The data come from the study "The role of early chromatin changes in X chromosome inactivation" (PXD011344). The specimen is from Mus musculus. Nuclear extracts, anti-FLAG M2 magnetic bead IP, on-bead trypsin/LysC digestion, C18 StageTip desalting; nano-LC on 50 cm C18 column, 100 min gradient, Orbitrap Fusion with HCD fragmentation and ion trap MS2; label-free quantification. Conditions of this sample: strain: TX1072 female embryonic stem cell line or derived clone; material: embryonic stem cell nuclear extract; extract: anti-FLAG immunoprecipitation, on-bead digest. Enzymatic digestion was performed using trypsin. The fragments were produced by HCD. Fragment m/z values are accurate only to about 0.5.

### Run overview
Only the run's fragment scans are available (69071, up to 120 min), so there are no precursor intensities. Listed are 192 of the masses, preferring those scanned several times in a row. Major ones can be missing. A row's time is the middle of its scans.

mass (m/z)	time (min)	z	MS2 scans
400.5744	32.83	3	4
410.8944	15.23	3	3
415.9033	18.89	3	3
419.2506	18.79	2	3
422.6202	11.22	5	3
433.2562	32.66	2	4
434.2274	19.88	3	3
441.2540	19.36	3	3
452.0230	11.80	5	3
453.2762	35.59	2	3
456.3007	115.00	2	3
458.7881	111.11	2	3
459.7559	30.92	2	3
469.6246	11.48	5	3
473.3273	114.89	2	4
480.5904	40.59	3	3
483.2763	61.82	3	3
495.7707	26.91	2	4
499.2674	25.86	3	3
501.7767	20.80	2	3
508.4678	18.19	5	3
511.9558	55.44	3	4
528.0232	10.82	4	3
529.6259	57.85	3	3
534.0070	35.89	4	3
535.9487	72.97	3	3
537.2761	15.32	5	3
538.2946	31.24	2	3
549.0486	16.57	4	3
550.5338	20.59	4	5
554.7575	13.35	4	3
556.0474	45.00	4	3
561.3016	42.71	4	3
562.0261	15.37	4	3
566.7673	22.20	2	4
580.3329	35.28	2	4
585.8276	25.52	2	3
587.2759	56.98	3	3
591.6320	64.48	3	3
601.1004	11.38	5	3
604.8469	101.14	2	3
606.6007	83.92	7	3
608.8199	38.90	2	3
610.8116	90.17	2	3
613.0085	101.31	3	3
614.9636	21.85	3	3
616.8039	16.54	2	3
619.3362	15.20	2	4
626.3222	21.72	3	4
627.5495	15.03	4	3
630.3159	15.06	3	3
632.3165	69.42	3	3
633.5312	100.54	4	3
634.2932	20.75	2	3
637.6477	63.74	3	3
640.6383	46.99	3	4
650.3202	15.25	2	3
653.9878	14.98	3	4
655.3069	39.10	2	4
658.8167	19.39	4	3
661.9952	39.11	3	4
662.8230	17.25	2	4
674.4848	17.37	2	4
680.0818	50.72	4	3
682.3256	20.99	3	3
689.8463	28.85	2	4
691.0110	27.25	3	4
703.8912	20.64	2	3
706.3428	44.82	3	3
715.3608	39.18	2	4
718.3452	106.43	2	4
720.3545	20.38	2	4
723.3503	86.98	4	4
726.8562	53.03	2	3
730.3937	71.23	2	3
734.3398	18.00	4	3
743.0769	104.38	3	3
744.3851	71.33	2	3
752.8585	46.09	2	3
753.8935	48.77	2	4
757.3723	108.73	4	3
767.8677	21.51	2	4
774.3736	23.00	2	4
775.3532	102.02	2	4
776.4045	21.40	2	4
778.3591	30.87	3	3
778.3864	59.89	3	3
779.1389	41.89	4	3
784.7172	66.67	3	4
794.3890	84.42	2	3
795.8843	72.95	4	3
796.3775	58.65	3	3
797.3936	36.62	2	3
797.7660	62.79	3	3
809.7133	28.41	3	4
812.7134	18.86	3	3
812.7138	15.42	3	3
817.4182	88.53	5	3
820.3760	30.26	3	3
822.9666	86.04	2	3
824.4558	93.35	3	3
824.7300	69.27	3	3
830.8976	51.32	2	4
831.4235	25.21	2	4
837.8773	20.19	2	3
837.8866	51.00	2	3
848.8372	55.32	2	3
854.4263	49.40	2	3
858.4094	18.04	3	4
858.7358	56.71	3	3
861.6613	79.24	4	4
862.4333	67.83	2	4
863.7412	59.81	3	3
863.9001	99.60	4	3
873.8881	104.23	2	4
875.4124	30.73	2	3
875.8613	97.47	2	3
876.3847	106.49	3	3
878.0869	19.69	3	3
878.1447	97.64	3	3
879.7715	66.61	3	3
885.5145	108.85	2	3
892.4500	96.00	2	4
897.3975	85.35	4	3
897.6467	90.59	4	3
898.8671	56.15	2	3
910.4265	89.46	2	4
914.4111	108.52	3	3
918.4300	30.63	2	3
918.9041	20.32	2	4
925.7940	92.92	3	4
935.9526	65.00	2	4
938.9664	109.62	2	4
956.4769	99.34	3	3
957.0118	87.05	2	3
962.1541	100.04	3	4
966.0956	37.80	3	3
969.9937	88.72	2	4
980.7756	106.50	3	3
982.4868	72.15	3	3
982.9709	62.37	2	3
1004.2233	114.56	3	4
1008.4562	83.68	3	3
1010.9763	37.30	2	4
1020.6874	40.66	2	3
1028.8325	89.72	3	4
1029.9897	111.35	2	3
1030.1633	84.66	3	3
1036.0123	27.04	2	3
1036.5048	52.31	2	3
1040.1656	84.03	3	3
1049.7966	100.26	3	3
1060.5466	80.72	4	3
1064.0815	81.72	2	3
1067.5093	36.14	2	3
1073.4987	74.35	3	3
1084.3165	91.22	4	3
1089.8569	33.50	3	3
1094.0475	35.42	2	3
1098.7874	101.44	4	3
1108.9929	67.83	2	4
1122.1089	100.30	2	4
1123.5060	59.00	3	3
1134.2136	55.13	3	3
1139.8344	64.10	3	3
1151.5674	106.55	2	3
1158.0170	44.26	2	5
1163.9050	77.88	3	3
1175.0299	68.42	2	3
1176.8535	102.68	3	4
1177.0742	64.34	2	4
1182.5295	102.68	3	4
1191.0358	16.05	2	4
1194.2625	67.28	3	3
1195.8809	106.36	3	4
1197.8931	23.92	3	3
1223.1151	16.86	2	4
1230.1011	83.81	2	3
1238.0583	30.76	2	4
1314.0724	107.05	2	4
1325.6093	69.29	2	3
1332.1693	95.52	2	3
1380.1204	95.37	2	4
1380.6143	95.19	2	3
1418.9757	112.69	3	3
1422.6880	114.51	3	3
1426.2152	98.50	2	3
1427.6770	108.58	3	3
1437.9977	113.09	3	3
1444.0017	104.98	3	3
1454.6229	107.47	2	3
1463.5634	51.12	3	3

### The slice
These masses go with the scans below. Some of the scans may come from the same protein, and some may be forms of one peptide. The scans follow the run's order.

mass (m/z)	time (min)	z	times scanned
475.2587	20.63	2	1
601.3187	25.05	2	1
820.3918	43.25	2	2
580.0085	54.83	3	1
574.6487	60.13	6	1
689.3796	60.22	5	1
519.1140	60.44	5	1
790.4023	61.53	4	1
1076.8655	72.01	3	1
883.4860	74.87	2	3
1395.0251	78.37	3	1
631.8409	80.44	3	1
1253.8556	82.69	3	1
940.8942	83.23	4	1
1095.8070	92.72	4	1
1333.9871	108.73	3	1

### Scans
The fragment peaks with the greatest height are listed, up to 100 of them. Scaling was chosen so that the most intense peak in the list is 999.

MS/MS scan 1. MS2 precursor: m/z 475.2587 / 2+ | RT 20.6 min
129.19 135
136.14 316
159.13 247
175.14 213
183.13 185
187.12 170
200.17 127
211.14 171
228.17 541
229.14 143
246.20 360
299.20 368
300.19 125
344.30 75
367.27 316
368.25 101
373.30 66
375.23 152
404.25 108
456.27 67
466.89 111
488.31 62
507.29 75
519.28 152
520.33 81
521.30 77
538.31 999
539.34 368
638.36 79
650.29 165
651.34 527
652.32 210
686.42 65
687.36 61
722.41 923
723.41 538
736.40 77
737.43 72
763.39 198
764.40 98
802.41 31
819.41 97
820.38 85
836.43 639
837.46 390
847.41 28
Top hit: INAIYEAR 0.99
From: DENN domain-containing protein 2A (Dennd2a, Q8C4S8)
Fragment assignments:
  136.14 Imm-Y
  175.14 y1
  200.17 a2
  211.14 b2-NH3
  228.17 b2
  246.20 y2
  299.20 b3
  375.23 y3
  538.31 y4
  539.34 y4 isotope
  651.34 y5
  652.32 y5 isotope
  686.42 b6-H2O
  722.41 y6
  723.41 y6 isotope
  819.41 y7-NH3
  836.43 y7
  837.46 y7 isotope

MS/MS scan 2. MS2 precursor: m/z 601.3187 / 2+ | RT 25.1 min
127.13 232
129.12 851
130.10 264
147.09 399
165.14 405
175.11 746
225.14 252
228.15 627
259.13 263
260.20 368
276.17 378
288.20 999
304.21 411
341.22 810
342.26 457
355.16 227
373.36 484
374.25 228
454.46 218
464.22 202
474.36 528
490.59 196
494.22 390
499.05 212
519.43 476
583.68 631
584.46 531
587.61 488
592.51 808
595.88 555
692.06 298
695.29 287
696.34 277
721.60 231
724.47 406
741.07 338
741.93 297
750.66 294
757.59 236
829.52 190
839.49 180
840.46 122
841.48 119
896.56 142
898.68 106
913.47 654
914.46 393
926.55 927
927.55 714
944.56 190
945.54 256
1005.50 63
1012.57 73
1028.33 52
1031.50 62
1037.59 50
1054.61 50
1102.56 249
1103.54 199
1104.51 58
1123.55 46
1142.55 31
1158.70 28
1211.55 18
Top hit: FQSDHLSVLR 0.99
From: DENN domain-containing protein 2A (Dennd2a, Q8C4S8)
Fragment assignments:
  175.11 y1
  259.13 b2-NH3
  276.17 b2
  288.20 y2
  474.36 y4
  587.61 y5
  592.51 precursor-H2O++
  724.47 y6
  839.49 y7
  840.46 y7 isotope
  926.55 y8
  1037.59 y9-NH3
  1054.61 y9

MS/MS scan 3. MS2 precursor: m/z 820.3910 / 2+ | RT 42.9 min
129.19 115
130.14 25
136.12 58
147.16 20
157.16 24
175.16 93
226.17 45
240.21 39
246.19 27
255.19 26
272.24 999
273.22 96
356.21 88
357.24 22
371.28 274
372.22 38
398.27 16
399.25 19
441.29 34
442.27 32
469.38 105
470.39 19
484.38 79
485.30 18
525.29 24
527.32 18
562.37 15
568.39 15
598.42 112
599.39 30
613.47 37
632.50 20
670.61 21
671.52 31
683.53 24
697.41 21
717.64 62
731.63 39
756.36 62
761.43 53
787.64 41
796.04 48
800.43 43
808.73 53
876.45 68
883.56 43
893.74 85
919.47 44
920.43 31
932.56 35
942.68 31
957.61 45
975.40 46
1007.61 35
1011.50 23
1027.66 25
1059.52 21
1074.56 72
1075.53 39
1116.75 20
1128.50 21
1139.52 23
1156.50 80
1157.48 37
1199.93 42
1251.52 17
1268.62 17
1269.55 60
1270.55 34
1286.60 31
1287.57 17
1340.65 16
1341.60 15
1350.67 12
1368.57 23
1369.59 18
Top hit: AQRIEYDC[+47.9847]ELVPR 0.90
From: Protein RCC2 (Rcc2, Q8BK67)
Fragment assignments:
  136.12 Imm-Y
  157.16 y1-H2O
  175.16 y1
  255.19 y2-NH3
  272.24 y2
  356.21 b3
  357.24 b3 isotope
  371.28 y3
  372.22 y3 isotope
  441.29 a4
  469.38 b4
  470.39 b4 isotope
  484.38 y4
  485.30 y4 isotope
  598.42 b5
  599.39 b5 isotope
  613.47 y5
  761.43 b6
  876.45 b7
  1128.50 a9
  1139.52 b9-NH3
  1156.50 b9
  1157.48 b9 isotope
  1269.55 b10
  1270.55 b10 isotope
  1350.67 b11-H2O
  1368.57 b11
  1369.59 b11 isotope

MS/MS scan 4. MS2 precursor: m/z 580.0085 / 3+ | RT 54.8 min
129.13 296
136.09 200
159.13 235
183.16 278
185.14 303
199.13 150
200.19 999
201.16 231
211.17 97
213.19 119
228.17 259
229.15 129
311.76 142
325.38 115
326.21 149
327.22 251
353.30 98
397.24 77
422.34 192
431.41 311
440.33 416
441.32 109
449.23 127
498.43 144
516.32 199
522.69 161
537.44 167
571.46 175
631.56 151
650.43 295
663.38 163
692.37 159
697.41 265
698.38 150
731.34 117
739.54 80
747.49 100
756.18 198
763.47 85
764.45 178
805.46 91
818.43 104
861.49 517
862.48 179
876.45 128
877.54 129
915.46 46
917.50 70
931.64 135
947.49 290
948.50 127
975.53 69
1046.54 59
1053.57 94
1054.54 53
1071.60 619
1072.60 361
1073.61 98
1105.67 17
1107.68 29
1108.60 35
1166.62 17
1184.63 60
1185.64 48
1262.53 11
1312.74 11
Top hit: NLPTKIPLPTTLASGSK 0.99
From: Transmembrane protein 131 (Tmem131, O70472)
Fragment assignments:
  129.13 y1-H2O
  200.19 a2
  211.17 b2-NH3
  228.17 b2
  422.34 y9-H2O++
  431.41 y9++
  449.23 y5
  650.43 b6-NH3
  663.38 y7
  756.18 y15++
  764.45 y8 or b7
  861.49 y9
  862.48 y9 isotope
  877.54 b8
  1053.57 y11-H2O
  1054.54 y11-H2O isotope
  1071.60 y11
  1072.60 y11 isotope
  1184.63 y12
  1185.64 y12 isotope
  1312.74 y13

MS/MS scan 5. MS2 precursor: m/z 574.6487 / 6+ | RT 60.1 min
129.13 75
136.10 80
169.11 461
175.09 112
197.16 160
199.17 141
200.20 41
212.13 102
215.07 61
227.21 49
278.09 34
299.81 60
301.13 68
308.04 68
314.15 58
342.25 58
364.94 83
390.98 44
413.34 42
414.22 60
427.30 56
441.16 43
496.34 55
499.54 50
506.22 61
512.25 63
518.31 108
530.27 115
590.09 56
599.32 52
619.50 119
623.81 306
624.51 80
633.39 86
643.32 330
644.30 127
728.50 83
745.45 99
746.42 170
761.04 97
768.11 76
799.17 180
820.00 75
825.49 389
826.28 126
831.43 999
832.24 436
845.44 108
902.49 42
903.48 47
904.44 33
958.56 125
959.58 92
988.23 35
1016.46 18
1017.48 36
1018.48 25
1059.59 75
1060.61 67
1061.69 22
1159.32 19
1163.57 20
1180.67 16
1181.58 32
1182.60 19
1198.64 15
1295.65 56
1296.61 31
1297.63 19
Top hit: TKDGQILPVPNVVVRDVACGANHTLVLDSQKR 0.90
From: Protein RCC2 (Rcc2, Q8BK67)
Fragment assignments:
  175.09 y1
  212.13 b2-H2O
  413.34 y3-H2O
  414.22 y3-NH3
  427.30 b8++
  512.25 b5-H2O
  518.31 y4
  530.27 b5
  633.39 y5
  643.32 b6
  644.30 b6 isotope
  728.50 y6-H2O or a7
  746.42 y6
  761.04 y21+++
  825.49 a8 or y23-H2O+++
  831.43 y23+++
  845.44 y7
  958.56 y8
  959.58 y8 isotope
  1059.59 y9
  1163.57 b11
  1295.65 y24++

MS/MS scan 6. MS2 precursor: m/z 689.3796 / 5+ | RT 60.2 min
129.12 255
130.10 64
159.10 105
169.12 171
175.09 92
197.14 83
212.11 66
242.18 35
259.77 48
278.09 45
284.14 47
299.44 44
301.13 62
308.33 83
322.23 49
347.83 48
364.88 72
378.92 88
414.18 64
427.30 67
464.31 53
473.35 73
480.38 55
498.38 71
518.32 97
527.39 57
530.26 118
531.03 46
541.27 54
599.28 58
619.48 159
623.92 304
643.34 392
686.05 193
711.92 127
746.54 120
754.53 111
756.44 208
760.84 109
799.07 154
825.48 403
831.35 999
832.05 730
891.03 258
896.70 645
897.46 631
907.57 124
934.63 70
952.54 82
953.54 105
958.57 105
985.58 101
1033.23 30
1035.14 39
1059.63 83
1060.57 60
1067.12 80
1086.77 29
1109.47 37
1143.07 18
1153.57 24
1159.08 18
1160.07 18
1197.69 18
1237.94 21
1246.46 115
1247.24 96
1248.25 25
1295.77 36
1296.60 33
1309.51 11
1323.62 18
Same neutral mass as scan 5, in a different charge state and at about the same time. Recurring here: that scan's y1, y4, y6, y8, y9, y21+++, y23+++ and y24++.
Top hit: TKDGQILPVPNVVVRDVACGANHTLVLDSQKR 0.99
From: Protein RCC2 (Rcc2, Q8BK67)
Fragment assignments:
  175.09 y1
  212.11 b2-H2O
  259.77 y4++
  322.23 b6++
  378.92 b7++
  427.30 b8++
  518.32 y4
  530.26 b5
  643.34 b6
  686.05 precursor-H2O^5
  711.92 b21+++
  746.54 y6
  756.44 b7
  760.84 y21+++
  799.07 y22+++
  825.48 a8 or y23-H2O+++
  831.35 y23+++
  896.70 y25+++
  934.63 b9-H2O
  952.54 b9
  958.57 y8
  1059.63 y9
  1060.57 y9 isotope
  1067.12 b21++
  1246.46 y23++
  1295.77 y24++

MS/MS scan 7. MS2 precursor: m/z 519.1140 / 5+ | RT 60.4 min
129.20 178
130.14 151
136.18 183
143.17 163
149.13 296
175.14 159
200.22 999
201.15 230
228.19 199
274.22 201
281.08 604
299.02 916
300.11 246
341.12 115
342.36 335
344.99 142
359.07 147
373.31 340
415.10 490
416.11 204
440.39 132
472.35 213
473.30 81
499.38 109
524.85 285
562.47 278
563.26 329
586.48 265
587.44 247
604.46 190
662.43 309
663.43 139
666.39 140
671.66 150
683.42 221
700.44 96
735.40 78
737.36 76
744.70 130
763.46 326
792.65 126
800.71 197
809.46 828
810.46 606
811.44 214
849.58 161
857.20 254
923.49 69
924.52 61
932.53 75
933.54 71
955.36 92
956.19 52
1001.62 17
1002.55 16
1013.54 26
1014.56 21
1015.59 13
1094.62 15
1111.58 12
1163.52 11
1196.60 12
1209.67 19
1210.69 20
Top hit: RVAIFIEKTKDGQILPVPNVVVR 0.99
From: Protein RCC2 (Rcc2, Q8BK67)
Fragment assignments:
  129.20 a1
  175.14 y1
  228.19 a2
  274.22 y2
  342.36 y6++
  373.31 y3
  415.10 b7++
  440.39 b4 or y8++
  472.35 y4
  473.30 y4 isotope
  586.48 y5
  666.39 y6-NH3
  683.42 y6
  700.44 b6
  800.71 b14++
  857.20 b15++
  955.36 b17++

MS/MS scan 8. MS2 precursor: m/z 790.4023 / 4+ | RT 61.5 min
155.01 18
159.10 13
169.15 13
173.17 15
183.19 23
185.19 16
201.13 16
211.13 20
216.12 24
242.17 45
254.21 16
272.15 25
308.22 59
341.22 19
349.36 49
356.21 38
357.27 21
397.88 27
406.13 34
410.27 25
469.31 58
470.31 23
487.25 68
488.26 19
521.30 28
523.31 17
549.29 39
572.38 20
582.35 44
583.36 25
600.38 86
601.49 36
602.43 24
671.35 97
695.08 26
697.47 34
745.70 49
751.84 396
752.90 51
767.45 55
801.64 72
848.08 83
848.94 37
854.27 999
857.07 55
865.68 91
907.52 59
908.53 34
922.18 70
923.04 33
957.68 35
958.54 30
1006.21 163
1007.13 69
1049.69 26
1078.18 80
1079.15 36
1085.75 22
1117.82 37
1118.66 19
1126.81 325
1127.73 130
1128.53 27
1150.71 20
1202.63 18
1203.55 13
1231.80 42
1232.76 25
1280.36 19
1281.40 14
Top hit: ISQSALPPLPGSPAIQVNGEWETHKDSSGR 0.99
From: Rho GTPase-activating protein 12 (Arhgap12, Q8C0D4)
Fragment assignments:
  159.10 Imm-W
  183.19 b2-H2O
  201.13 b2
  406.13 y4
  469.31 b5-H2O
  487.25 b5
  488.26 b5 isotope
  521.30 y5
  582.35 b6-H2O
  600.38 b6
  601.49 b6 isotope
  671.35 y18+++
  697.47 b7
  751.84 y13++ or y21+++
  848.08 y24-H2O+++
  865.68 y15++
  907.52 b9
  908.53 b9 isotope
  922.18 y16++
  957.68 y17++
  1006.21 y18++
  1049.69 y19++
  1078.18 y20++
  1126.81 y21++
  1231.80 y23++

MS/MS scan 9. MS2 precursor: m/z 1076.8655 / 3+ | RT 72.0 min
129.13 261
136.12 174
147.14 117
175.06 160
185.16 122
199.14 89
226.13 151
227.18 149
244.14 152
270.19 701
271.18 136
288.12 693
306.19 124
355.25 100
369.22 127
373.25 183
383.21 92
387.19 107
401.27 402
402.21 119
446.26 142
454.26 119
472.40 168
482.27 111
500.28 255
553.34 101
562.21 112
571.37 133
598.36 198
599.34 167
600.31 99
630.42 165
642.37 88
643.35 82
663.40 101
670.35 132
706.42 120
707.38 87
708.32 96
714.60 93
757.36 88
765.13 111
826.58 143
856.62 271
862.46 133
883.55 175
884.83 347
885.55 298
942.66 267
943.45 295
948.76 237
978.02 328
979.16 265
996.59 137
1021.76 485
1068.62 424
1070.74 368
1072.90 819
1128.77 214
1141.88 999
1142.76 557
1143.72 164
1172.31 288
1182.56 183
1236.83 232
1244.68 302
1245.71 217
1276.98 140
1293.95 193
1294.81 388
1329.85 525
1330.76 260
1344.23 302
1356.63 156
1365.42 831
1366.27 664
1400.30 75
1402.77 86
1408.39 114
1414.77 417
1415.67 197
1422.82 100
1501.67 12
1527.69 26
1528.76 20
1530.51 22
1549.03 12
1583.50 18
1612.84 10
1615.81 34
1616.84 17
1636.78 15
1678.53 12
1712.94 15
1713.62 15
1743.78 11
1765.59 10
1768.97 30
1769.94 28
Top hit: no reliable match

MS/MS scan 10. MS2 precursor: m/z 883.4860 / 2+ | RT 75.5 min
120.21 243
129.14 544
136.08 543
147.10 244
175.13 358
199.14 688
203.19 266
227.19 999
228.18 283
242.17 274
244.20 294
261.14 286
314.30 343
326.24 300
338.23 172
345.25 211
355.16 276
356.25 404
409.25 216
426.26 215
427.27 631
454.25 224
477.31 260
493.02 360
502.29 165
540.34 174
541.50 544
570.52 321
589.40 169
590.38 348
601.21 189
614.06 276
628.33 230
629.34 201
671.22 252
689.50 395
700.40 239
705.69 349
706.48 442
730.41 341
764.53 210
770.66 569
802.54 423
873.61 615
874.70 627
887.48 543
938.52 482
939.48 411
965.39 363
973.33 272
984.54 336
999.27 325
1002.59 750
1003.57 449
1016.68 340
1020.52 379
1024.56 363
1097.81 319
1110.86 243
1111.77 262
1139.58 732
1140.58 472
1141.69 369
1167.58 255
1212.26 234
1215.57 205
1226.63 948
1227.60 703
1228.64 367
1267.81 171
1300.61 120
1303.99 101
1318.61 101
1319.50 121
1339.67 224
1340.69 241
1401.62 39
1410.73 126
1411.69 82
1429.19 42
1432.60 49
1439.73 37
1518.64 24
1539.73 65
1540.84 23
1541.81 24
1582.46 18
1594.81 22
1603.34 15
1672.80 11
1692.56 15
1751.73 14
Top hit: LIEALSHEAIVLAACGR 0.99
From: Protein RCC2 (Rcc2, Q8BK67)
Fragment assignments:
  175.13 y1
  199.14 a2
  227.19 b2
  338.23 b3-H2O
  356.25 b3
  409.25 b4-H2O
  427.27 b4
  477.31 y5
  540.34 b5
  570.52 y11++
  590.38 y6
  614.06 y12++
  689.50 y7
  764.53 b7
  770.66 y15++
  802.54 y8
  873.61 y9
  874.70 precursor-H2O++
  1002.59 y10
  1003.57 y10 isotope
  1139.58 y11
  1140.58 y11 isotope
  1226.63 y12
  1227.60 y12 isotope
  1339.67 y13
  1410.73 y14
  1411.69 y14 isotope
  1539.73 y15
  1540.84 y15 isotope

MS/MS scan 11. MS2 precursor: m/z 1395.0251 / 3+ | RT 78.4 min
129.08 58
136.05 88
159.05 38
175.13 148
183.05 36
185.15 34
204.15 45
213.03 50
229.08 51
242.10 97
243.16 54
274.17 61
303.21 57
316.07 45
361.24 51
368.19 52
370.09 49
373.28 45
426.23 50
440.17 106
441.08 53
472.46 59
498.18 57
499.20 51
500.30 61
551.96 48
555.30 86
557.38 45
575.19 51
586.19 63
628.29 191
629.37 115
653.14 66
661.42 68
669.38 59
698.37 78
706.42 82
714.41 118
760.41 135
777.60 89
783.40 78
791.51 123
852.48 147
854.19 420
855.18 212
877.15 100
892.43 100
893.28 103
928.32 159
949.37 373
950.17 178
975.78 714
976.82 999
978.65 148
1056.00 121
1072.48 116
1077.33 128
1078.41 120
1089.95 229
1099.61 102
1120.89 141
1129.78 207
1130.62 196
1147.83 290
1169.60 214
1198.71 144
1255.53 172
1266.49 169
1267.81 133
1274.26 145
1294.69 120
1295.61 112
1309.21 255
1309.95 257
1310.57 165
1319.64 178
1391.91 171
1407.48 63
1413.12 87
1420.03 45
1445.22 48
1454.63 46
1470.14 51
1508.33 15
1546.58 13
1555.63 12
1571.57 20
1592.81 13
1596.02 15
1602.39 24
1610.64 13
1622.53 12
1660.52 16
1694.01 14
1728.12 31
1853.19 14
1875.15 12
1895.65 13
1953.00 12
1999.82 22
Top hit: no peptide assigned

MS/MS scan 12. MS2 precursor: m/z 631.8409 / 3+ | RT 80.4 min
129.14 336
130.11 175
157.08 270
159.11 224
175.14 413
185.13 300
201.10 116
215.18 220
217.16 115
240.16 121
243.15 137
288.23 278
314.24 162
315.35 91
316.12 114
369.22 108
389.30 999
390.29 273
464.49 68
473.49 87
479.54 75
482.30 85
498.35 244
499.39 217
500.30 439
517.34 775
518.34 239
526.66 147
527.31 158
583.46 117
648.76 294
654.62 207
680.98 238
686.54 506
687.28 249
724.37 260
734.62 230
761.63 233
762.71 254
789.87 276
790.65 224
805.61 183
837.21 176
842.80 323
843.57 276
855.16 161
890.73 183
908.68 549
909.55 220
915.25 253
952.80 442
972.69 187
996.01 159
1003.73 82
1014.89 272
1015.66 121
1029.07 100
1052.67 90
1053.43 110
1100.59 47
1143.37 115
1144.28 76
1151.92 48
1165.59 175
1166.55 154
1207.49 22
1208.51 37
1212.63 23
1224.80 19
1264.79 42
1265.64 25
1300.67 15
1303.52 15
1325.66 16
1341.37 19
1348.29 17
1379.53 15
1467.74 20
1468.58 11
Top hit: not identified

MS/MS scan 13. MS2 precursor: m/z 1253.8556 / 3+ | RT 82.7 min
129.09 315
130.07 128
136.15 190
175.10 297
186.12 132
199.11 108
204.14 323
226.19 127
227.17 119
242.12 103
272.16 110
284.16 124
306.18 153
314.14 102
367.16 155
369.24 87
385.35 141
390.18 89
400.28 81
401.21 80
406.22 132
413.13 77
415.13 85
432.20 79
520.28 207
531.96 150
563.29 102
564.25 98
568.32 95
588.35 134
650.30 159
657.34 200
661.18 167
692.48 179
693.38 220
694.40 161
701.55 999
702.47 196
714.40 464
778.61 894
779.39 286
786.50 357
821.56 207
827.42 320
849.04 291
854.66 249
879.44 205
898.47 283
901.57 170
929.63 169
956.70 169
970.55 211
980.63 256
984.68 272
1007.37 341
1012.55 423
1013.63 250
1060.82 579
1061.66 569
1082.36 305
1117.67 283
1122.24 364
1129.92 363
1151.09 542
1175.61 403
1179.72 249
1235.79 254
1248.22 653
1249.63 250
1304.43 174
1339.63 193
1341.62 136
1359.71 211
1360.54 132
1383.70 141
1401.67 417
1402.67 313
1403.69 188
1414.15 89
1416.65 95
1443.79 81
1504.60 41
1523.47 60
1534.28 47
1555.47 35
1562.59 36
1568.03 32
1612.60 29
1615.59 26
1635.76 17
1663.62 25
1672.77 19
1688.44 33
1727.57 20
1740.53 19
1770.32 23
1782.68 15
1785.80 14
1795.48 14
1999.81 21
Top hit: not identified

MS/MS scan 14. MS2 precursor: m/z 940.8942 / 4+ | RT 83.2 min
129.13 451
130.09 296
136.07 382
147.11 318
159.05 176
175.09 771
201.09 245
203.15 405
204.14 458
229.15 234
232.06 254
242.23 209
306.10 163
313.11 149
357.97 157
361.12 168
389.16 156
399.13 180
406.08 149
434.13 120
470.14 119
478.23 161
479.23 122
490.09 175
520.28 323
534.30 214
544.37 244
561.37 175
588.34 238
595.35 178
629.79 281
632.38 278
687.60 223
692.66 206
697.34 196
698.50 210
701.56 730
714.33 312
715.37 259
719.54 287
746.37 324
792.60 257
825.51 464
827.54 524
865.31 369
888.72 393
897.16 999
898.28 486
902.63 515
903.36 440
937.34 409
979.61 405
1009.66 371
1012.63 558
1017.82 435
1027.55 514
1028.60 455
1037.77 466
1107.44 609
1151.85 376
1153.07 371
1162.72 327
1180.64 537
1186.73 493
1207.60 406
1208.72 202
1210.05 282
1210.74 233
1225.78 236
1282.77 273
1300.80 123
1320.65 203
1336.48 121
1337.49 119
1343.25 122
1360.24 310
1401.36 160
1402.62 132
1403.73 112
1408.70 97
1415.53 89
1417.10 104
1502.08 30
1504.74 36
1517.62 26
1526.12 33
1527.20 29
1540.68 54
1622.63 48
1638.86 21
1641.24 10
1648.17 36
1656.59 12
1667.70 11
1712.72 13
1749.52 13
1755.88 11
Top hit: MACGAEFSMLMDCKGNLYSFGCPEYGQLGHNSDGK 0.99
From: Protein RCC2 (Rcc2, Q8BK67)
Fragment assignments:
  129.13 y1-H2O
  136.07 Imm-Y
  147.11 y1
  175.09 a2
  203.15 b2
  204.14 y2
  306.10 b3
  357.97 y7++
  389.16 y4-NH3
  406.08 y4
  434.13 b5
  478.23 y9++
  520.28 y5
  588.34 y11++
  697.34 y7-NH3
  701.56 y13++
  714.33 y7
  825.51 y23+++
  827.54 y8
  1012.63 y10
  1180.64 b22++
  1210.74 y34+++
  1417.10 y26++
  1504.74 y14
  1526.12 y28++

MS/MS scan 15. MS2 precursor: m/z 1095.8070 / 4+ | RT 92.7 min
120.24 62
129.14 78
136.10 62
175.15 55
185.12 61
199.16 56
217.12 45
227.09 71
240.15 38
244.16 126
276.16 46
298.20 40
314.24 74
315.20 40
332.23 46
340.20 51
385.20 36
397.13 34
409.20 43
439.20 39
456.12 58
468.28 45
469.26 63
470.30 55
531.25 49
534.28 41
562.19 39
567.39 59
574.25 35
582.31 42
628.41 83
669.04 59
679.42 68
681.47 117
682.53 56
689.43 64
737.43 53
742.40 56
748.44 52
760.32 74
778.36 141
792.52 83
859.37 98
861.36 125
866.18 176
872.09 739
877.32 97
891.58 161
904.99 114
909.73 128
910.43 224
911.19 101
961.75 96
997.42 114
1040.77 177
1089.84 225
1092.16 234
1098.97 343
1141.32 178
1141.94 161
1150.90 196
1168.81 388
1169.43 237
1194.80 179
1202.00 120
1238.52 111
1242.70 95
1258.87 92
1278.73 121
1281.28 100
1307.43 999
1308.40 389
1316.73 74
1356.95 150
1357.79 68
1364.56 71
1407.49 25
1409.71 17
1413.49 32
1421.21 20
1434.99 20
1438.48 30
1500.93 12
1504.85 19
Top hit: ESSEDTEVPLPNKEIVPESGYSASIDEINEADLVRPLLPK 0.98
From: Protein SON (Son, Q9QX47)
Fragment assignments:
  129.14 y1-H2O
  136.10 Imm-Y
  199.16 b2-H2O
  217.12 b2
  227.09 y2-NH3
  244.16 y2
  276.16 a3
  340.20 y3-NH3
  468.28 y8++
  567.39 y5
  760.32 b7-H2O
  778.36 b7 or b14++
  859.37 b8-H2O
  861.36 y15++
  872.09 y24+++
  877.32 b8
  904.99 y25+++
  961.75 y17++
  997.42 b18++ or y18++
  1040.77 y19++ or b19++
  1098.97 y30+++
  1150.90 y21++ or b21++
  1168.81 y32+++
  1194.80 b22++
  1202.00 y33+++
  1258.87 y23++
  1278.73 y35+++
  1307.43 y24++
  1356.95 y25++
  1413.49 y26++

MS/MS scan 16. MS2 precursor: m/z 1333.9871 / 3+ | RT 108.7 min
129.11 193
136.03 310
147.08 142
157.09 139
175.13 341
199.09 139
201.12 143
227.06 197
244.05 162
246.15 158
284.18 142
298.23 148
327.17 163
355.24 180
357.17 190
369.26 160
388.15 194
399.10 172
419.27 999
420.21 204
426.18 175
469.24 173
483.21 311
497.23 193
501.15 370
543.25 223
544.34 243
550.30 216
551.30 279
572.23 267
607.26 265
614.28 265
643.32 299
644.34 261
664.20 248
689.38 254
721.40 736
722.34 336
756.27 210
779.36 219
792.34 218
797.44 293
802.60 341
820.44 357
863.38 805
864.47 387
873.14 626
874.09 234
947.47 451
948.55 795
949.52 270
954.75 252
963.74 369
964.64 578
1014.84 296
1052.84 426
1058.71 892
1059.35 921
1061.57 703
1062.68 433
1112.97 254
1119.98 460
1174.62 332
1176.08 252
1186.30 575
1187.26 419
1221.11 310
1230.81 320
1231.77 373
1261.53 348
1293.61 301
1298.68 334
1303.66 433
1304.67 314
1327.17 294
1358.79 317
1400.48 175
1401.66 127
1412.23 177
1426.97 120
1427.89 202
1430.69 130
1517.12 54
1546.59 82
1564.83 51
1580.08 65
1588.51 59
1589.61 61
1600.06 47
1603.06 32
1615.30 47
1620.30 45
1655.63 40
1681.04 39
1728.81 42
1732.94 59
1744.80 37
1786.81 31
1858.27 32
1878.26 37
Top hit: LAGGNDVGIFVSGVQAGSPADGQGIQEGDEILQVNGMPFR 0.90
From: Tight junction protein ZO-3 (Tjp3, Q9QXY1)
Fragment assignments:
  157.09 y1-H2O or a2
  175.13 y1
  419.27 y3
  420.21 y3 isotope
  550.30 y4
  607.26 y5
  721.40 y6
  722.34 y6 isotope
  779.36 b9-H2O
  797.44 b9
  820.44 y7
  948.55 y8
  949.52 y8 isotope
  1061.57 y9
  1062.68 y9 isotope
  1174.62 y10
  1186.30 y22++
  1293.61 y25++
  1303.66 y11
  1304.67 y11 isotope
  1732.94 y15

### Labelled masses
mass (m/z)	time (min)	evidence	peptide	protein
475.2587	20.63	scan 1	INAIYEAR	Dennd2a
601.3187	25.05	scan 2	FQSDHLSVLR	Dennd2a
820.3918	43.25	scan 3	AQRIEYDC[+47.9847]ELVPR	Rcc2
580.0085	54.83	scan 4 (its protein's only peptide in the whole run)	NLPTKIPLPTTLASGSK	Tmem131 (rests on one peptide)
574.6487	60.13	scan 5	TKDGQILPVPNVVVRDVACGANHTLVLDSQKR	Rcc2
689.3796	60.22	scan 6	TKDGQILPVPNVVVRDVACGANHTLVLDSQKR	Rcc2
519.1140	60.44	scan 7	RVAIFIEKTKDGQILPVPNVVVR	Rcc2
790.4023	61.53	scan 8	ISQSALPPLPGSPAIQVNGEWETHKDSSGR	Arhgap12
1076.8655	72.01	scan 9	no label	-
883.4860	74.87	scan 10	LIEALSHEAIVLAACGR	Rcc2
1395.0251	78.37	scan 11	no label	-
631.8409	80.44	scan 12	no label	-
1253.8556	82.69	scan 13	no label	-
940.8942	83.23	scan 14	MACGAEFSMLMDCKGNLYSFGCPEYGQLGHNSDGK	Rcc2
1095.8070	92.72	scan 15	ESSEDTEVPLPNKEIVPESGYSASIDEINEADLVRPLLPK	Son
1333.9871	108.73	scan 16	LAGGNDVGIFVSGVQAGSPADGQGIQEGDEILQVNGMPFR	Tjp3

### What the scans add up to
- Scans 1 and 2: 2 peptides of DENN domain-containing protein 2A (Dennd2a, Q8C4S8). These scans cover residues 154-163 and 480-487 of its 1000 residues.
- Scans 3, 5, 6, 7, 10 and 14: 5 peptides of Protein RCC2 (Rcc2, Q8BK67). These scans cover residues 193-209, 257-291 and 296-348 of its 520 residues.